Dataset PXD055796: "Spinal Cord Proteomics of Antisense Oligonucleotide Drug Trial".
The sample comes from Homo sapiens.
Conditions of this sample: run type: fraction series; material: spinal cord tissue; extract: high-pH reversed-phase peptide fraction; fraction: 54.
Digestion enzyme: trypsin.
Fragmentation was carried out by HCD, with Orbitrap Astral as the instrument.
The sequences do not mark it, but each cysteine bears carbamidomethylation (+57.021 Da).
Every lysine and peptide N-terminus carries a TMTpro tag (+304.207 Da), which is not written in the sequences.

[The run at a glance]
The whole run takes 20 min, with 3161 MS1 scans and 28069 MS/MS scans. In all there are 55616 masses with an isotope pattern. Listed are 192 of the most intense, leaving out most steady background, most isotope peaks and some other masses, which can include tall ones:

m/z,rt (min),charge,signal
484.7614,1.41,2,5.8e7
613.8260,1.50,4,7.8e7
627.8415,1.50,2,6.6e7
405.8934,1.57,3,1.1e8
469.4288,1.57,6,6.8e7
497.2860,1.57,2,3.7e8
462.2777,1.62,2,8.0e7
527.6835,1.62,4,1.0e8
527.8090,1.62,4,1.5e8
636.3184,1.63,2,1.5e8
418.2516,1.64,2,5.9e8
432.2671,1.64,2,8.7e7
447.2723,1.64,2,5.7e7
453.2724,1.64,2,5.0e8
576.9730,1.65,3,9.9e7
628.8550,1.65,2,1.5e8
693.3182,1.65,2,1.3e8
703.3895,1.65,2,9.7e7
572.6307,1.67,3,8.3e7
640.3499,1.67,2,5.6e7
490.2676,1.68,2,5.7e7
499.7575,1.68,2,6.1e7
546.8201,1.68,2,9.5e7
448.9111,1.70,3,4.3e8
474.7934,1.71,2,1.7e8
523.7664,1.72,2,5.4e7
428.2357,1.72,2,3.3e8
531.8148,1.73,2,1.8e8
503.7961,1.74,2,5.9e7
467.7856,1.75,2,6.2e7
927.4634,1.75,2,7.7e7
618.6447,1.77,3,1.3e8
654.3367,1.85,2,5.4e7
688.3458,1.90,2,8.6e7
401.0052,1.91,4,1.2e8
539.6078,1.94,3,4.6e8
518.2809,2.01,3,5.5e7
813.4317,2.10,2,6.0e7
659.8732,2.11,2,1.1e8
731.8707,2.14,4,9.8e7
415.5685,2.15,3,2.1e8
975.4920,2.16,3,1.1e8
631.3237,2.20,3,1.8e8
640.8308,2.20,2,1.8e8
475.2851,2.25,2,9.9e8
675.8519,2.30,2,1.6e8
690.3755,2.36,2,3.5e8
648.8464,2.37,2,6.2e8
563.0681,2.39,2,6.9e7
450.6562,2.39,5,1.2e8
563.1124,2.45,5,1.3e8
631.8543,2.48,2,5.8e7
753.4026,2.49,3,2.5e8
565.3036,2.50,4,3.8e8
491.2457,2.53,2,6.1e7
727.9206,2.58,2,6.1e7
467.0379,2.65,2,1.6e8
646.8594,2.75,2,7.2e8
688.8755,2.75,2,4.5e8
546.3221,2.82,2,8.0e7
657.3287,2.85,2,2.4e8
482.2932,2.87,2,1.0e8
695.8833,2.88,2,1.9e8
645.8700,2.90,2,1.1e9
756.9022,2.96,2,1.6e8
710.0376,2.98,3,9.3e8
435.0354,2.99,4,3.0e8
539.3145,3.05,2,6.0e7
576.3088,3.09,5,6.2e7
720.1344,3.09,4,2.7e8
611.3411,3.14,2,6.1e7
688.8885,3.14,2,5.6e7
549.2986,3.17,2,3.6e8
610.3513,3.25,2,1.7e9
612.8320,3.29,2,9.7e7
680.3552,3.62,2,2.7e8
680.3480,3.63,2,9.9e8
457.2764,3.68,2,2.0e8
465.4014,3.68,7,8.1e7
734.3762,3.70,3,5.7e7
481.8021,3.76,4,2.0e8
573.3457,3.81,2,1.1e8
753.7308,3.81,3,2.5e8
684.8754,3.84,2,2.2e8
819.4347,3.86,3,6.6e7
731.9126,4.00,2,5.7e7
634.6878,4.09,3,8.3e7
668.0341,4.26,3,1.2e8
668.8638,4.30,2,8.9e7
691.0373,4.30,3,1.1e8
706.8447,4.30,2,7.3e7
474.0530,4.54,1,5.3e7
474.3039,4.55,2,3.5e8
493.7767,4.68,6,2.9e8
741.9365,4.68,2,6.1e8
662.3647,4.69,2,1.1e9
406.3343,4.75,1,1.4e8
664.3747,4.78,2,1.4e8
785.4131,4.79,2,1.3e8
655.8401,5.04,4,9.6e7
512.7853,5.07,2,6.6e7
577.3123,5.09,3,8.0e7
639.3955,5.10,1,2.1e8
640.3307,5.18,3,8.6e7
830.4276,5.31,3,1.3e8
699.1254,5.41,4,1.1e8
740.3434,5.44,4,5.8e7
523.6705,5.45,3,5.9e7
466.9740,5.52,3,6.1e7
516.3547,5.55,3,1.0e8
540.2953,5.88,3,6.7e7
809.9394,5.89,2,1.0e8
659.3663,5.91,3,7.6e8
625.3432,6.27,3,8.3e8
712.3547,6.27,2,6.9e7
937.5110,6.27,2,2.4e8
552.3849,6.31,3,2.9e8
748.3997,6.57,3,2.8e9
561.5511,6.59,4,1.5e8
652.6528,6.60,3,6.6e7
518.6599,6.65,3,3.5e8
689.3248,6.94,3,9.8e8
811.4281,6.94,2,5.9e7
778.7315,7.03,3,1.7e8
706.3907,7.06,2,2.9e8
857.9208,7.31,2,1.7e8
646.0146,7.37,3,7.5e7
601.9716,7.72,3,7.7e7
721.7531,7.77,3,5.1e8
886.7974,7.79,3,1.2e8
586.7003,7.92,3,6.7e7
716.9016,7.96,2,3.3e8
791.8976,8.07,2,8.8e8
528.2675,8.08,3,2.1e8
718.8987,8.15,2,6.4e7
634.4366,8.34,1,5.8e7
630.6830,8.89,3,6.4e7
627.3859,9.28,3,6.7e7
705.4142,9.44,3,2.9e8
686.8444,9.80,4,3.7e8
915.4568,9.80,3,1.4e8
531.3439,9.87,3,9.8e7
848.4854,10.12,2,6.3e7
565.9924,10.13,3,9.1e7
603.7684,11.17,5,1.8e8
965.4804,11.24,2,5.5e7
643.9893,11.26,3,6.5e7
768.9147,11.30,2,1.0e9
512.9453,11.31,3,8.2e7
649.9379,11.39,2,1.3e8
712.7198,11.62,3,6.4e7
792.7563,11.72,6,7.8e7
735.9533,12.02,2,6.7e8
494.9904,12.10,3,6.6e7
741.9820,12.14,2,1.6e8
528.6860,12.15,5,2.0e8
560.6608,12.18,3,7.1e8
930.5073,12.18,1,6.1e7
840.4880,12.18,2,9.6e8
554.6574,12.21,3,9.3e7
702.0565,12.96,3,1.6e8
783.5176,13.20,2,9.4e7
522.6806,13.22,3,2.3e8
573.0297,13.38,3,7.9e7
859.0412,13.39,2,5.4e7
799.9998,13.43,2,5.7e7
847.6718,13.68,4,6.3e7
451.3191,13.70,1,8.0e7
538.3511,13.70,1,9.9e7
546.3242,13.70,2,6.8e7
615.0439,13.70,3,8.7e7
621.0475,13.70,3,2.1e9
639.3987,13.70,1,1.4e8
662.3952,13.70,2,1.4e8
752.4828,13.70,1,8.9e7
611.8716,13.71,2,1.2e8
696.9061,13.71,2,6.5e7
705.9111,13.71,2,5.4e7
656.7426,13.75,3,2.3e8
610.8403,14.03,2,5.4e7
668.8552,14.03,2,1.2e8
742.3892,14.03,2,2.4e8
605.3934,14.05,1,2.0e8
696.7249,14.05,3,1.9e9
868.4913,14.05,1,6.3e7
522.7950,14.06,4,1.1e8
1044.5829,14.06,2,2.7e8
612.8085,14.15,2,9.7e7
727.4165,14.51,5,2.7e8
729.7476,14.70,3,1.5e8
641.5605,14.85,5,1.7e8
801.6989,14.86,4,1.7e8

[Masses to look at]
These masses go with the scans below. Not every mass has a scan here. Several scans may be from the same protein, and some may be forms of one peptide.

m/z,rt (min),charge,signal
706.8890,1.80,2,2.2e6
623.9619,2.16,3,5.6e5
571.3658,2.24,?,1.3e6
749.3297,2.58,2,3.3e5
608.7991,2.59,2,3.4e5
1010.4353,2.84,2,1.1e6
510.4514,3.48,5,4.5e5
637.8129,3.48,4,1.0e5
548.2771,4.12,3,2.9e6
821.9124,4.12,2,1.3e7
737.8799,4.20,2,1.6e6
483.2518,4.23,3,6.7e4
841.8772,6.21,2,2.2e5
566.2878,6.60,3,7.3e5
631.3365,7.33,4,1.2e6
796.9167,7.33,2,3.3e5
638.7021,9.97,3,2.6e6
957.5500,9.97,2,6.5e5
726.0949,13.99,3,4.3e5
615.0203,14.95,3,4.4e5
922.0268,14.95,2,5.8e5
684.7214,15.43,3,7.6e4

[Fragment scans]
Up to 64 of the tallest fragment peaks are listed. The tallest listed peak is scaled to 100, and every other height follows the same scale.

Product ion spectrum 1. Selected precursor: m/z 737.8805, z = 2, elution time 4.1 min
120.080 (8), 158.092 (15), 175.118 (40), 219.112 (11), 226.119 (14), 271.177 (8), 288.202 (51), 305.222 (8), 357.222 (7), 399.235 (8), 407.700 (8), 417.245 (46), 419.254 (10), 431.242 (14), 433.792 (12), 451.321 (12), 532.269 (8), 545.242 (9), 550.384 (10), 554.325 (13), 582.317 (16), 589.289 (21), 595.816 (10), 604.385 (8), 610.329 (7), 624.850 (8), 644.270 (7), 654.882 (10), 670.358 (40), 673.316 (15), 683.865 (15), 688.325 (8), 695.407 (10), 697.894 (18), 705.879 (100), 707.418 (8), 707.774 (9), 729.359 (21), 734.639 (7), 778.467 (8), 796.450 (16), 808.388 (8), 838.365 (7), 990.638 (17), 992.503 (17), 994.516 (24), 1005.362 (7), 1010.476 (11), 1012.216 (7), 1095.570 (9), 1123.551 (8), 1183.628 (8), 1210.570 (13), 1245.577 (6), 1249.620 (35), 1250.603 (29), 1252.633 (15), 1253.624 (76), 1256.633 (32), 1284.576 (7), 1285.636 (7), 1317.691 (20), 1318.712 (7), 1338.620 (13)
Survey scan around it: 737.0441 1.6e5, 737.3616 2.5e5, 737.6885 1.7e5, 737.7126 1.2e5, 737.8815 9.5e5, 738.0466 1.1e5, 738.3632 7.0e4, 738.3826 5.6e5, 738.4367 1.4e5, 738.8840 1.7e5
Possible sequences:
1) NYITM(+15.99)DELR | 99%
Peak annotations:
158.092	y1-NH3+
175.118	y1+
271.177	y2-NH3+
288.202	y2+
399.235	y3-H2O+
417.245	y3+
419.254	b1+
532.269	y4+
554.325	a2+
582.317	b2+
695.407	b3+
705.879	precursor-CH4SO++
729.359	precursor-NH3++
796.450	b4+
992.503	y8-CH4SO+
994.516	b6-CH4SO+
1123.551	b7-CH4SO+

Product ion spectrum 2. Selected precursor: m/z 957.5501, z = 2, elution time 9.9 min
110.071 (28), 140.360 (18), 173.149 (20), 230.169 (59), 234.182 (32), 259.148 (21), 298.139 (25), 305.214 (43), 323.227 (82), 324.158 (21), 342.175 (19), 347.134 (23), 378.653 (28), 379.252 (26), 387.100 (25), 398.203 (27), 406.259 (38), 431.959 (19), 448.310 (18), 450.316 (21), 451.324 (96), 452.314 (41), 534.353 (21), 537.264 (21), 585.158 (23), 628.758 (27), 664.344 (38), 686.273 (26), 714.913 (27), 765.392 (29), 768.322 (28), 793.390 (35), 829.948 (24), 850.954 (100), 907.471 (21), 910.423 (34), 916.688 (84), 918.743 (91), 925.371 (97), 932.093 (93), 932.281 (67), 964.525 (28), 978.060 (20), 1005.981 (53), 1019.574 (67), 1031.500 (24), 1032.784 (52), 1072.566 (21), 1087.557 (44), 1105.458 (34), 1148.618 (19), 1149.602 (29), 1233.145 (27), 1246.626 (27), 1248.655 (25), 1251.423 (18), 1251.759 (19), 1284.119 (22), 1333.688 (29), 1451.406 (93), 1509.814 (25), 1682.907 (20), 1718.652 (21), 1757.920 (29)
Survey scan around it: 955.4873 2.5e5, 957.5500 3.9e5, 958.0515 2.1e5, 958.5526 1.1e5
Possible sequences:
1) TEEELLETTLK | 90%
Peak annotations:
305.214	cleaved tag
406.259	b1+
451.324	y1+
664.344	b3+
793.390	b4+
1019.574	b6+
1148.618	b7+

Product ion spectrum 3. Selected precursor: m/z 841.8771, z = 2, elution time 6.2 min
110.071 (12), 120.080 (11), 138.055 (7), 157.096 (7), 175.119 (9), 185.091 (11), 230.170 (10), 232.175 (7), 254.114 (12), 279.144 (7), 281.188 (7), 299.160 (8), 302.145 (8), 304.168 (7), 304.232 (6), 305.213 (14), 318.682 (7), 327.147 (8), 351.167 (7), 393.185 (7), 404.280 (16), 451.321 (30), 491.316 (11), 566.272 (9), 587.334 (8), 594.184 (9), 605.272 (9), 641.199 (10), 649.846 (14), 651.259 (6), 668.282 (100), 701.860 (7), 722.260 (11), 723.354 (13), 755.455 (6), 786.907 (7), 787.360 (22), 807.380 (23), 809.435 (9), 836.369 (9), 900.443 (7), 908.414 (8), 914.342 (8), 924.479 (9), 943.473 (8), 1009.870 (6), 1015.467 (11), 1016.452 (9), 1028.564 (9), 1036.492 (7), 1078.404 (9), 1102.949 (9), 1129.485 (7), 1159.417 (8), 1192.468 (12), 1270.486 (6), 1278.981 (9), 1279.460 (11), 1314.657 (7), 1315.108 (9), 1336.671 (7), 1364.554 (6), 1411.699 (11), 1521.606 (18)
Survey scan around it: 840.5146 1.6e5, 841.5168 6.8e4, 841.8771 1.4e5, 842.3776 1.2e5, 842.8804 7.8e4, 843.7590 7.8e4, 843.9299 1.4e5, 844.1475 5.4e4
Possible sequences:
1) VSYDMDGFCER | 99%
Peak annotations:
120.080	imm. F
175.119	y1+
305.213	cleaved tag
404.280	b1+
491.316	b2+
651.259	y5-NH3+
668.282	y5+
900.443	b5+
914.342	y7+
1015.467	b6+
1279.460	y10+

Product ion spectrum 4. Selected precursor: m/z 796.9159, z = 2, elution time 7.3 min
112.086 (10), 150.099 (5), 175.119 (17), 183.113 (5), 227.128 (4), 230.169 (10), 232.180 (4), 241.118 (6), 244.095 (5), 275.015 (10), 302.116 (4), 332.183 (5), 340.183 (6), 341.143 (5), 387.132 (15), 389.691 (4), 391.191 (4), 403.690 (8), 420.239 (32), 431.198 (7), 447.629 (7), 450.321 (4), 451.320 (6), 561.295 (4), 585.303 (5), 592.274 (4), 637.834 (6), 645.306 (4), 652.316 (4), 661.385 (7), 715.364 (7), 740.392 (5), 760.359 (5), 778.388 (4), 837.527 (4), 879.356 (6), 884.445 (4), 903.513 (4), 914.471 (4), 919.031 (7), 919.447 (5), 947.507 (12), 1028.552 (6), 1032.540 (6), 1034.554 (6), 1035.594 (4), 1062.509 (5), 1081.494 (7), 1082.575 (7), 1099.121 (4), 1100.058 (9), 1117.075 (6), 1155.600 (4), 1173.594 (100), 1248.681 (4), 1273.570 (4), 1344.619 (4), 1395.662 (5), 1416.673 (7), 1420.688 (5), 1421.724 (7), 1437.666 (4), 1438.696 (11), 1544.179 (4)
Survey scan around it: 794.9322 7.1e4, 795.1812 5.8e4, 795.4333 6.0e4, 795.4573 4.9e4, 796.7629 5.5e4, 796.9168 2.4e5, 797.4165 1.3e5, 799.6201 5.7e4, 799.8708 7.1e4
Possible sequences:
1) DPECLLVATDR | 99%
Peak annotations:
112.086	imm. R-NH3
175.119	y1+
387.132	internal PEC
391.191	y3+
420.239	b1+
561.295	y5+
919.447	b5+
947.507	y8+
1032.540	b6+
1155.600	y10-H2O+
1173.594	y10+

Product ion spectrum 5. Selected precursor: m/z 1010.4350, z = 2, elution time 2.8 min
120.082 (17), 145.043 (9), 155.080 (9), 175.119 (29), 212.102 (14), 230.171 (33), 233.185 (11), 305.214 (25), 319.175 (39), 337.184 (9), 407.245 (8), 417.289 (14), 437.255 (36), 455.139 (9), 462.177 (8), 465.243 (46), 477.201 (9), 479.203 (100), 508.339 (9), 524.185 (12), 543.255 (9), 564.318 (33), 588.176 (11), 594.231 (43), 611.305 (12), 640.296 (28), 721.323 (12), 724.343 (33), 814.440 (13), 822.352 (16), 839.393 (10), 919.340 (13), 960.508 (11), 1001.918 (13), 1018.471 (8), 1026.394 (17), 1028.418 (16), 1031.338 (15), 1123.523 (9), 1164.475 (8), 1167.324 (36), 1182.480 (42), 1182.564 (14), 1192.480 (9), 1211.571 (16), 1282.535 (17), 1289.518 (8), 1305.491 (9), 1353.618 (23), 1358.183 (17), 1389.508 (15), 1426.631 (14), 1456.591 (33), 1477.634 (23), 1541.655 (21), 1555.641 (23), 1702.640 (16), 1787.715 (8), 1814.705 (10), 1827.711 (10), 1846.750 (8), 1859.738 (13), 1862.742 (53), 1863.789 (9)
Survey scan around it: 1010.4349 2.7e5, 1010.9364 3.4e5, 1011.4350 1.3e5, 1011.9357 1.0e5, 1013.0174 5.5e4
Possible sequences:
1) CVCNPGFTGEDCGSR | 99%
Peak annotations:
120.082	imm. F
155.080	internal PG
175.119	y1+
212.102	internal NP
305.214	cleaved tag
319.175	y3+
437.255	a1+
462.177	y4-NH3+
465.243	b1+
479.203	y4+
564.318	b2+
594.231	y5+
724.343	b3+
1001.918	precursor-NH3++
1028.418	y9+
1164.475	y11-H2O+
1182.480	y11+
1426.631	b10+
1541.655	b11+
1555.641	y14+
1827.711	b14-H2O+

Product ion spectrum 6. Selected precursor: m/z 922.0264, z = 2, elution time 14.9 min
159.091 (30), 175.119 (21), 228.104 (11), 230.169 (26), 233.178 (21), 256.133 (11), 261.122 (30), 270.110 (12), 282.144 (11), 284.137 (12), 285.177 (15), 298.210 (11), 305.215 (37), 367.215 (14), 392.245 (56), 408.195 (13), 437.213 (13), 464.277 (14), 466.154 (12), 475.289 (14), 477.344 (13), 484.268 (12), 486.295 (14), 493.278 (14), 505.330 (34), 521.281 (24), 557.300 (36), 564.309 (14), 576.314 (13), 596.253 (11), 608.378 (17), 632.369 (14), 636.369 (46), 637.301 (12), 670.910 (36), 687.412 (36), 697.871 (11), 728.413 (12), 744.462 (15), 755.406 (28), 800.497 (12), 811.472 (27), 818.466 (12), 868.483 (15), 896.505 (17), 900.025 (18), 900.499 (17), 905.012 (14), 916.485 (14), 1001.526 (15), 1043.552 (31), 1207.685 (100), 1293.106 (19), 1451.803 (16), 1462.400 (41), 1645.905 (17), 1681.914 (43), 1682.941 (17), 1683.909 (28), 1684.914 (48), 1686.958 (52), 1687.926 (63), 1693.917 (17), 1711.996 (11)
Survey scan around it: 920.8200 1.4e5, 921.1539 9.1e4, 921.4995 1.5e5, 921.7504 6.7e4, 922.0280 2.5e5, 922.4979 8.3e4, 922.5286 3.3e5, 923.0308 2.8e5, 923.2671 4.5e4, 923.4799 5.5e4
Possible sequences:
1) SLMPYFLLTQAVR | 99%
Peak annotations:
175.119	y1+
305.215	cleaved tag
392.245	b1+
475.289	internal FLLT
505.330	b2+
557.300	y5-NH3+
608.378	a3+
636.369	b3+
687.412	y6+
800.497	y7+
1043.552	b6+
1207.685	y10+
1451.803	y12+

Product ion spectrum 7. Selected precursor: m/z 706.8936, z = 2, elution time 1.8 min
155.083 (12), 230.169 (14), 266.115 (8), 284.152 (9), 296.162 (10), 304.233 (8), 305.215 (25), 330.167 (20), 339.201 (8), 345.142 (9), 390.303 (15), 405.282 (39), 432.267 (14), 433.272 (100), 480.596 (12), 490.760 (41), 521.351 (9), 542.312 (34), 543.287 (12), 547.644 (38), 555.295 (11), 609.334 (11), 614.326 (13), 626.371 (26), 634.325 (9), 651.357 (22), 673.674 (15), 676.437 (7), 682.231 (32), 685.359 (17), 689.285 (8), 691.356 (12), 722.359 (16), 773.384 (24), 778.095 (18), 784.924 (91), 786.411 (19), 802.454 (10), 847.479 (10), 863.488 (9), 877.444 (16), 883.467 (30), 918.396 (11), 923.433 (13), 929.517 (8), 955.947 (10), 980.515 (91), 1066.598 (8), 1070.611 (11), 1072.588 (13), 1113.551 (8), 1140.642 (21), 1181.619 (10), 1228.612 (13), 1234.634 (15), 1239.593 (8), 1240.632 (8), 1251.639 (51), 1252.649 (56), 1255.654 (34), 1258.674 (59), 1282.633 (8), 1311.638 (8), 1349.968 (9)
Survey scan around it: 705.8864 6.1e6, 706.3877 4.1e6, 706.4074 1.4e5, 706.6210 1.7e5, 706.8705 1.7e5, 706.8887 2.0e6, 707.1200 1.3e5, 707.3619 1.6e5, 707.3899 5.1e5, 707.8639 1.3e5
Possible sequences:
1) QPPTAAGRPVD | 99%
Peak annotations:
296.162	internal PPT
305.215	cleaved tag
330.167	y3+
405.282	a1+
433.272	b1+
490.760	y10++
542.312	b8++
543.287	y5+
614.326	y6+
685.359	y7+
786.411	y8+
883.467	y9+
980.515	y10+
1066.598	b8-NH3+

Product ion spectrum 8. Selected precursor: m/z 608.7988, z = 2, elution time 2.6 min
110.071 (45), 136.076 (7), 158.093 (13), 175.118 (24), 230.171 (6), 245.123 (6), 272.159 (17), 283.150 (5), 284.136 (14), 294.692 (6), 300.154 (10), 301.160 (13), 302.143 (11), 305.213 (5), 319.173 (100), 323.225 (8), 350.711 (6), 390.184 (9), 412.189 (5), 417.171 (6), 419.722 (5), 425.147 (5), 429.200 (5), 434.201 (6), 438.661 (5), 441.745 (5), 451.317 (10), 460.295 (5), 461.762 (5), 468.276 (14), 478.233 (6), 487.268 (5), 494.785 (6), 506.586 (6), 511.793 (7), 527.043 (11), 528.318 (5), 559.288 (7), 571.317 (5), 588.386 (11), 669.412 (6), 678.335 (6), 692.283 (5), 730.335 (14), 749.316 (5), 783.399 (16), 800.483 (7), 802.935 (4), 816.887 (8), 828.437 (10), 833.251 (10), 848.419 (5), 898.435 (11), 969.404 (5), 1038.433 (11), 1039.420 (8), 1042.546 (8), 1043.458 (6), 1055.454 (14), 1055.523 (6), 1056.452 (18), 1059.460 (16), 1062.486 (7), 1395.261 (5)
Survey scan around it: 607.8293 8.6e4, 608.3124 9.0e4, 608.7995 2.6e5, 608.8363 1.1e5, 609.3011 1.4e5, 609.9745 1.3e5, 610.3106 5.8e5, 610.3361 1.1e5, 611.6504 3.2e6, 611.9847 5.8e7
Possible sequences:
1) YWEDGSR | 85%
Peak annotations:
136.076	imm. Y
158.093	y1-NH3+
175.118	y1+
245.123	y2-NH3+
301.160	y3-H2O+
302.143	y3-NH3+
305.213	cleaved tag
319.173	y3+
417.171	y4-NH3+
434.201	y4+
468.276	b1+
749.316	y6+
783.399	b3+
898.435	b4+

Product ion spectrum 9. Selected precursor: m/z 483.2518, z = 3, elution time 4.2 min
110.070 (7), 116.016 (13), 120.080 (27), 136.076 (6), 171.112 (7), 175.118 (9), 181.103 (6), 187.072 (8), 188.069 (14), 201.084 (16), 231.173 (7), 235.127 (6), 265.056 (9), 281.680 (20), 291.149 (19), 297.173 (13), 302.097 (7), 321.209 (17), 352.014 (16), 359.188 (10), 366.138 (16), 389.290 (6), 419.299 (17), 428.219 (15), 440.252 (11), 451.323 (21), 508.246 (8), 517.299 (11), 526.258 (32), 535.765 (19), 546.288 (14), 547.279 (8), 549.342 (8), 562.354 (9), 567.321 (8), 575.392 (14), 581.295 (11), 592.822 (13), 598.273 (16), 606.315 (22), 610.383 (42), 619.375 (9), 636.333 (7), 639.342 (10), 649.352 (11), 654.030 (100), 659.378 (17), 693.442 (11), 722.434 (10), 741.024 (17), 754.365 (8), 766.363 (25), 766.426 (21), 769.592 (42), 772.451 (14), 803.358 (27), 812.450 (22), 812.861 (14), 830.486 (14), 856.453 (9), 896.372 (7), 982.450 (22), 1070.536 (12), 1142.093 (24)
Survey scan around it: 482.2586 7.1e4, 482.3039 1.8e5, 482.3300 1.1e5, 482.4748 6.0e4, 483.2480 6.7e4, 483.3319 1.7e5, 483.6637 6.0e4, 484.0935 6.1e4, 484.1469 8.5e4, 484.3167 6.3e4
Possible sequences:
1) EM(+15.99)IDIYSTR | 90%
Peak annotations:
136.076	imm. Y
175.118	y1+
508.246	y4-H2O+
526.258	y4+
581.295	b2+
639.342	y5+
754.365	y6+

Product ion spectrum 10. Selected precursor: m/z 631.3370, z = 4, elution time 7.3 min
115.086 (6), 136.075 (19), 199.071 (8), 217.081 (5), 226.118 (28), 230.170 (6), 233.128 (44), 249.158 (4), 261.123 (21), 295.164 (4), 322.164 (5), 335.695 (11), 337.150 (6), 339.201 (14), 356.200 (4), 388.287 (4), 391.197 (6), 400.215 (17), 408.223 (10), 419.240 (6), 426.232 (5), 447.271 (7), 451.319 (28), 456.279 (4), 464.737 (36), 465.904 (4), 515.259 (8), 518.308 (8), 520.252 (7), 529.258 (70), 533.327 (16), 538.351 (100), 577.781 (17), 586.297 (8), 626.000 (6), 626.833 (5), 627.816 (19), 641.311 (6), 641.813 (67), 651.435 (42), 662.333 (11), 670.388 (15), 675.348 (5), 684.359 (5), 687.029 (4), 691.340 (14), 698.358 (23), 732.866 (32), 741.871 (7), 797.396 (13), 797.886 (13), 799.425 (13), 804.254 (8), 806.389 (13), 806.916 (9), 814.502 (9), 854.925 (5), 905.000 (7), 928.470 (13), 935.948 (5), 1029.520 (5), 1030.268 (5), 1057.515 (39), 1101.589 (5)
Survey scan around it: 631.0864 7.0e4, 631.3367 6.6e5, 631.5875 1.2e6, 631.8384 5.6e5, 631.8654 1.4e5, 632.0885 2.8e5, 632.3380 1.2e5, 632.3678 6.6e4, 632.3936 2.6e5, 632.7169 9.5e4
Possible sequences:
1) LDHEEEPQLSEPYLSK | 99%
Peak annotations:
136.075	imm. Y
199.071	internal SE-H2O
217.081	internal SE
226.118	internal PQ
233.128	internal PY-CO
261.123	internal PY
335.695	b3++
339.201	internal PQL
400.215	b4++
426.232	internal PQLS
447.271	y5-H2O++
451.319	y1+
456.279	y5++
464.737	b5++
520.252	b6-H2O++
529.258	b6++
533.327	b2+
538.351	y2+
577.781	b7++
626.833	precursor-H2O++++
641.813	b8++
651.435	y3+
670.388	b3+
698.358	b9++
732.866	b10-H2O++
741.871	b10++
797.396	b11-H2O++
797.886	b11-NH3++
799.425	b4+
806.389	b11++
814.502	y4+
854.925	b12++
928.470	b5+
1029.520	a6+
1057.515	b6+

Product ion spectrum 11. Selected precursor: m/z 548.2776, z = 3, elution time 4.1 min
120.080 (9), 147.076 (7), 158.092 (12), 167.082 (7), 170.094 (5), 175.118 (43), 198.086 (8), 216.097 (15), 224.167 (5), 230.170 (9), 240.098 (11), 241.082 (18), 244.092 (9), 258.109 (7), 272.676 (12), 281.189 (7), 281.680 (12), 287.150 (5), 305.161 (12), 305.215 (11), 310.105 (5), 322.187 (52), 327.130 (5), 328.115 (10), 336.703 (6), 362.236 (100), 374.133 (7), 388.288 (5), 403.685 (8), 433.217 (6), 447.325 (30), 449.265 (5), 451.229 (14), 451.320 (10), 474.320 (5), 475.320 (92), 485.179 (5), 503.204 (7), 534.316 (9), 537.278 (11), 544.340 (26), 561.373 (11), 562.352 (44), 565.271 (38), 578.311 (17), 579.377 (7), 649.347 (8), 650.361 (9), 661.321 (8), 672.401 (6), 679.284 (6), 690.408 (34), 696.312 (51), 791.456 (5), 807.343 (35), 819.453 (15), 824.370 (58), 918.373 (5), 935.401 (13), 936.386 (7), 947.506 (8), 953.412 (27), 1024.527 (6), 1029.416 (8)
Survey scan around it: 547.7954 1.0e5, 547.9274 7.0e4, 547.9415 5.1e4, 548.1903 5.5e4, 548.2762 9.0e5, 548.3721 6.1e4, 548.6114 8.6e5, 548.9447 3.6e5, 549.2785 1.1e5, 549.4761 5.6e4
Possible sequences:
1) GISQEQMNEFR | 99%
Peak annotations:
120.080	imm. F
158.092	y1-NH3+
175.118	y1+
198.086	internal SQ-H2O
216.097	internal SQ
240.098	internal QE-H2O
244.092	internal NE
258.109	internal QE
305.161	y2-NH3+
305.215	cleaved tag
322.187	y2+
362.236	b1+
403.685	y6-H2O++
433.217	y3-H2O+
447.325	a2+
451.229	y3+
475.320	b2+
544.340	b3-H2O+
562.352	b3+
565.271	y4+
672.401	b4-H2O+
679.284	y5-NH3+
690.408	b4+
696.312	y5+
791.456	a5+
807.343	y6-NH3+
819.453	b5+
824.370	y6+
935.401	y7-H2O+
936.386	y7-NH3+
947.506	b6+
953.412	y7+

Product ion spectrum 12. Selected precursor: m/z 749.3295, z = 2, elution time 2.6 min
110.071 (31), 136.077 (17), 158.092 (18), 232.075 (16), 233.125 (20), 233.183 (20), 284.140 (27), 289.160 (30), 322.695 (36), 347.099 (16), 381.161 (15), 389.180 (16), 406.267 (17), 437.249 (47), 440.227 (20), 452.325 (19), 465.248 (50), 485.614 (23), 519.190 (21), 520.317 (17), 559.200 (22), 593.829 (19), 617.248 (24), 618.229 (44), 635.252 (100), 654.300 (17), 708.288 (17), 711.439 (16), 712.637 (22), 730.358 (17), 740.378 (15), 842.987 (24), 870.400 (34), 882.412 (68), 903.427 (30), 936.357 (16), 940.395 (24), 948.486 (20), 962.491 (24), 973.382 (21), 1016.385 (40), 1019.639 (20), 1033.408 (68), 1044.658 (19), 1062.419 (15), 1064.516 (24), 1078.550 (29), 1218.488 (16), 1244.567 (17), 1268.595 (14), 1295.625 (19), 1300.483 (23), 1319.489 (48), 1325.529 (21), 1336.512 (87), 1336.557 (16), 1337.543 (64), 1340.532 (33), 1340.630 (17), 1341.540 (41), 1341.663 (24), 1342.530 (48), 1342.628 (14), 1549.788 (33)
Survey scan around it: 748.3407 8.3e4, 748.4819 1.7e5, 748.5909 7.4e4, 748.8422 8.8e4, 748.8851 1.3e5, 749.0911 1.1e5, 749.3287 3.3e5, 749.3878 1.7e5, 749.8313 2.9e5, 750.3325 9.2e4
Possible sequences:
1) CPWDCGEGGR | 80%
Peak annotations:
158.092	y1-NH3+
289.160	y3+
347.099	internal CGE
437.249	a1+
617.248	y6-H2O+
618.229	y6-NH3+
635.252	y6+
730.358	b3-H2O+
936.357	y8+
1016.385	y9-NH3+
1033.408	y9+

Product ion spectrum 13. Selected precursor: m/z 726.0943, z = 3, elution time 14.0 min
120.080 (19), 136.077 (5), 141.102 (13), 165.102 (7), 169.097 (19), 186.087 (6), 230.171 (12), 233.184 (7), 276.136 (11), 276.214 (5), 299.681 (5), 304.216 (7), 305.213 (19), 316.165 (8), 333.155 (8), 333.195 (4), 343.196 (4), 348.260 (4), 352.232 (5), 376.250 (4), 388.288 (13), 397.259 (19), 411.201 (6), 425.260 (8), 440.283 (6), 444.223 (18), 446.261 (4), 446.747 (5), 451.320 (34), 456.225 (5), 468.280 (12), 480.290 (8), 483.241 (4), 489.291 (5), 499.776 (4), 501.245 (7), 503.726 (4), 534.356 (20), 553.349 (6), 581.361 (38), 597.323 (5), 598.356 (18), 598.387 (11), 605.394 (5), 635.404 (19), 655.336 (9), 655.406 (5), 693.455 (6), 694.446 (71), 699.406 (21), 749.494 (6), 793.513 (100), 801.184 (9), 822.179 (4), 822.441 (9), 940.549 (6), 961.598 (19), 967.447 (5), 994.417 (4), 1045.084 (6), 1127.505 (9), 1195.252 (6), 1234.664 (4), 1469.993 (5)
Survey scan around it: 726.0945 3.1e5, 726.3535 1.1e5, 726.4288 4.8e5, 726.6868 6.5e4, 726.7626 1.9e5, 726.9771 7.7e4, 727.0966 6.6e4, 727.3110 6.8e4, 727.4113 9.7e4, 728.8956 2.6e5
Possible sequences:
1) YLLVPAFQGALTM(+15.99)K | 99%
Peak annotations:
120.080	imm. F
136.077	imm. Y
141.102	internal PA-CO
169.097	internal PA
186.087	internal QG
276.136	internal FQ
299.681	y2++
305.213	cleaved tag
316.165	internal PAF
333.155	internal FQG
343.196	internal GALT
440.283	a1+
444.223	internal PAFQ
451.320	y1+
468.280	b1+
501.245	internal PAFQG
534.356	y2-CH4SO+
581.361	b2+
598.356	y2+
635.404	y3-CH4SO+
694.446	b3+
699.406	y3+
793.513	b4+
940.549	y6+
961.598	b6+

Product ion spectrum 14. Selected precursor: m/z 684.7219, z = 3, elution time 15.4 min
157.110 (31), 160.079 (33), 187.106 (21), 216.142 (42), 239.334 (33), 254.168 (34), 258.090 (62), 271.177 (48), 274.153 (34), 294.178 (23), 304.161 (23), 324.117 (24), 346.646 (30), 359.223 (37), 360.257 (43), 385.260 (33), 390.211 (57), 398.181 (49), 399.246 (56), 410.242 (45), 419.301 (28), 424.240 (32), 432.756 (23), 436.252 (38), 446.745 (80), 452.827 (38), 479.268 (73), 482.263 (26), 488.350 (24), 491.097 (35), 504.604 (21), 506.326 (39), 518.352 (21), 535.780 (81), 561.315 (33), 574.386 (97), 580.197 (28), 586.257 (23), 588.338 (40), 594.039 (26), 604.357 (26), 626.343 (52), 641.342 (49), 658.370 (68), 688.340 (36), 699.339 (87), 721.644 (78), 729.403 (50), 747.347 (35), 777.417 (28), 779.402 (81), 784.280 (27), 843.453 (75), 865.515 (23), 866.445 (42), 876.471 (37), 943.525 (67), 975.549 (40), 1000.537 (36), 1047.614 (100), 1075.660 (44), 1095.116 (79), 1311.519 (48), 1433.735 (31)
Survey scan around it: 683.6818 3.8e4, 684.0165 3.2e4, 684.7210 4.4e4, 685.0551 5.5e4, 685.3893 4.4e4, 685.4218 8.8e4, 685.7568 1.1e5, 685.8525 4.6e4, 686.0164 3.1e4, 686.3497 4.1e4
Possible sequences:
1) MSANALAIVFAPCILR as its M+1 isotope | 90%
Peak annotations:
271.177	y2-NH3+
436.252	b1+
561.315	y4+
641.342	y5-NH3+
658.370	y5+
729.403	y6+
779.402	b5+
876.471	y7+
975.549	y8+

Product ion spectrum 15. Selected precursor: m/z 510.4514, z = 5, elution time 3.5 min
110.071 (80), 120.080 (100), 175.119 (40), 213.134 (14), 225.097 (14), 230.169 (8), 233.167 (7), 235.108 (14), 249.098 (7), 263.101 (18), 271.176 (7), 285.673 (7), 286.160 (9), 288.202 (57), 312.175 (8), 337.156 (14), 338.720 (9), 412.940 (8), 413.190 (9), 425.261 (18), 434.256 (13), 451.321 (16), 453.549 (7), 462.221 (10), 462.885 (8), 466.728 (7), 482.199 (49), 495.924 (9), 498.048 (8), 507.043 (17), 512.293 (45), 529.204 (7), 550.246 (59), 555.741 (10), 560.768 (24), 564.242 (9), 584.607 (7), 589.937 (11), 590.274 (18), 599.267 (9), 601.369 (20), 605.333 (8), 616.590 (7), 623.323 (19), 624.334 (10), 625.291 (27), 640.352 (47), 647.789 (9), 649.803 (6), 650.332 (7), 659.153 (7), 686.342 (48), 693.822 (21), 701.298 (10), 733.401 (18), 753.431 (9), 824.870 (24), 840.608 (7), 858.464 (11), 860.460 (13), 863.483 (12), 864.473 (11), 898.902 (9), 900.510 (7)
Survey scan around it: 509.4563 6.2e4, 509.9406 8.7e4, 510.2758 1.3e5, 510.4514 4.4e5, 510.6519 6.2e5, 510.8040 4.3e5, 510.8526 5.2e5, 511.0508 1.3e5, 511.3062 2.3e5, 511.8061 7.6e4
Possible sequences:
1) EHDYRDEHFDFIQSHIR | 99%
Peak annotations:
110.071	imm. H
120.080	imm. F
175.119	y1+
213.134	y3++
225.097	internal SH
235.108	internal FD-CO
263.101	internal FD
271.176	y2-NH3+
286.160	b2++
288.202	y2+
425.261	y3+
434.256	b1+
462.885	b8+++
507.043	precursor-NH3^5
512.293	y4+
529.204	internal DEHF
550.246	b10+++
560.768	b6++
564.242	internal YRDE
599.267	b11+++
623.323	y5-NH3+
625.291	b7++
640.352	y5+
650.332	y10++
686.342	b3+
693.822	b8++
753.431	y6+
824.870	b10++
900.510	y7+

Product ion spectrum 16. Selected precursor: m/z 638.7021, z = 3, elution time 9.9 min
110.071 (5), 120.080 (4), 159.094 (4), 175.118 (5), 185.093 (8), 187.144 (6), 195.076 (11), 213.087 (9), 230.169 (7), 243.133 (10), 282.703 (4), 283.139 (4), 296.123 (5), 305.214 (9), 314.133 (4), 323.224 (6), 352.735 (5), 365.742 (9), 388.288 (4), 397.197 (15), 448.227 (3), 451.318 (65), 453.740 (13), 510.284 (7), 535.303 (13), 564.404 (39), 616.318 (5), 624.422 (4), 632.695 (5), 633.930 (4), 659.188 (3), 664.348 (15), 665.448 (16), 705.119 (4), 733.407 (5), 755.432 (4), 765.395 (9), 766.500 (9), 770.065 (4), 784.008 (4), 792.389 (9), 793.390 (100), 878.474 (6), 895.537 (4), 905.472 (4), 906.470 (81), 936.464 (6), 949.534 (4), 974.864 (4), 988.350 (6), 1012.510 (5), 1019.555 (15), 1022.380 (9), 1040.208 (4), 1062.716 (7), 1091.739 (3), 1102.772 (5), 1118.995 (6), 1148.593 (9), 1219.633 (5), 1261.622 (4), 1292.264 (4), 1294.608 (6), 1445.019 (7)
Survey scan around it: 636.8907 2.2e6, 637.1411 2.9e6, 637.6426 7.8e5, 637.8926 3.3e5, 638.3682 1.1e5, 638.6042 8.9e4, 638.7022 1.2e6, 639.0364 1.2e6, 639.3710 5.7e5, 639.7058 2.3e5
Same neutral mass as scan 2, in a different charge state and at about the same time. The peaks in common include scan 2's b3+, b4+, b6+, b7+ and y1+.
Possible sequences:
1) TEEELLETTLK | 99%
Peak annotations:
243.133	internal EL
282.703	y2++
305.214	cleaved tag
451.318	y1+
535.303	b2+
564.404	y2+
632.695	precursor-H2O+++
664.348	b3+
665.448	y3+
765.395	a4+
766.500	y4+
793.390	b4+
878.474	a5+
895.537	y5+
906.470	b5+
1019.555	b6+
1148.593	b7+

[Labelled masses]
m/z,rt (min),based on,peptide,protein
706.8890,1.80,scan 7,QPPTAAGRPVD,DYNC1LI1
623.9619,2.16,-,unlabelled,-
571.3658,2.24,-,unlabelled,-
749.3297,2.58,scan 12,CPWDCGEGGR (uncertain),"TNXB, if the peptide is right"
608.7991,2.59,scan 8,YWEDGSR,GDAP1L1
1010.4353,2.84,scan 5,CVCNPGFTGEDCGSR,TNXB
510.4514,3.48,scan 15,EHDYRDEHFDFIQSHIR,DYNC1LI1
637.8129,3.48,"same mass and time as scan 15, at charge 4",EHDYRDEHFDFIQSHIR,DYNC1LI1
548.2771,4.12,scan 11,GISQEQMNEFR,ACTN1
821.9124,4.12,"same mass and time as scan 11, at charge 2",GISQEQMNEFR,ACTN1
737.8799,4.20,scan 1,NYITM(+15.99)DELR,ACTN1
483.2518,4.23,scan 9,EM(+15.99)IDIYSTR,PSMD3
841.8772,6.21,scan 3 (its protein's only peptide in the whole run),VSYDMDGFCER,MYO1E (rests on one peptide)
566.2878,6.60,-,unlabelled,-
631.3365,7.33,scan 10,LDHEEEPQLSEPYLSK,GDAP1L1
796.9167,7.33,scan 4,DPECLLVATDR,PDXP
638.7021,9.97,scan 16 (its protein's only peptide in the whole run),TEEELLETTLK,CES1 (rests on one peptide)
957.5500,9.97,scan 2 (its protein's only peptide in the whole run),TEEELLETTLK,CES1 (rests on one peptide)
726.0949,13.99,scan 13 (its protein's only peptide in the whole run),YLLVPAFQGALTM(+15.99)K,IGBP1 (rests on one peptide)
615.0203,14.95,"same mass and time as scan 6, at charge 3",SLMPYFLLTQAVR,PSMD3
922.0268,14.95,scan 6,SLMPYFLLTQAVR,PSMD3
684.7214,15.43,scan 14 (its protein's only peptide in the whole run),MSANALAIVFAPCILR as its M+1 isotope,MYO9A (rests on one peptide)

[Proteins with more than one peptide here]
- Scans 1 and 11: 2 peptides of Alpha-actinin-1 (ACTN1, P12814). These scans cover residues 742-752 and 841-849 of its 892 residues.
- Scans 6 and 9: 2 peptides of 26S proteasome non-ATPase regulatory subunit 3 (PSMD3, O43242). These scans cover residues 356-368 and 462-470 of its 534 residues.
- Scans 7 and 15: 2 peptides of Cytoplasmic dynein 1 light intermediate chain 1 (DYNC1LI1, Q9Y6G9). These scans cover residues 256-272 and 386-396 of its 523 residues.
- Scans 8 and 10: 2 peptides of Ganglioside-induced differentiation-associated protein 1-like 1 (GDAP1L1, Q96MZ0). These scans cover residues 195-210 and 289-295 of its 367 residues.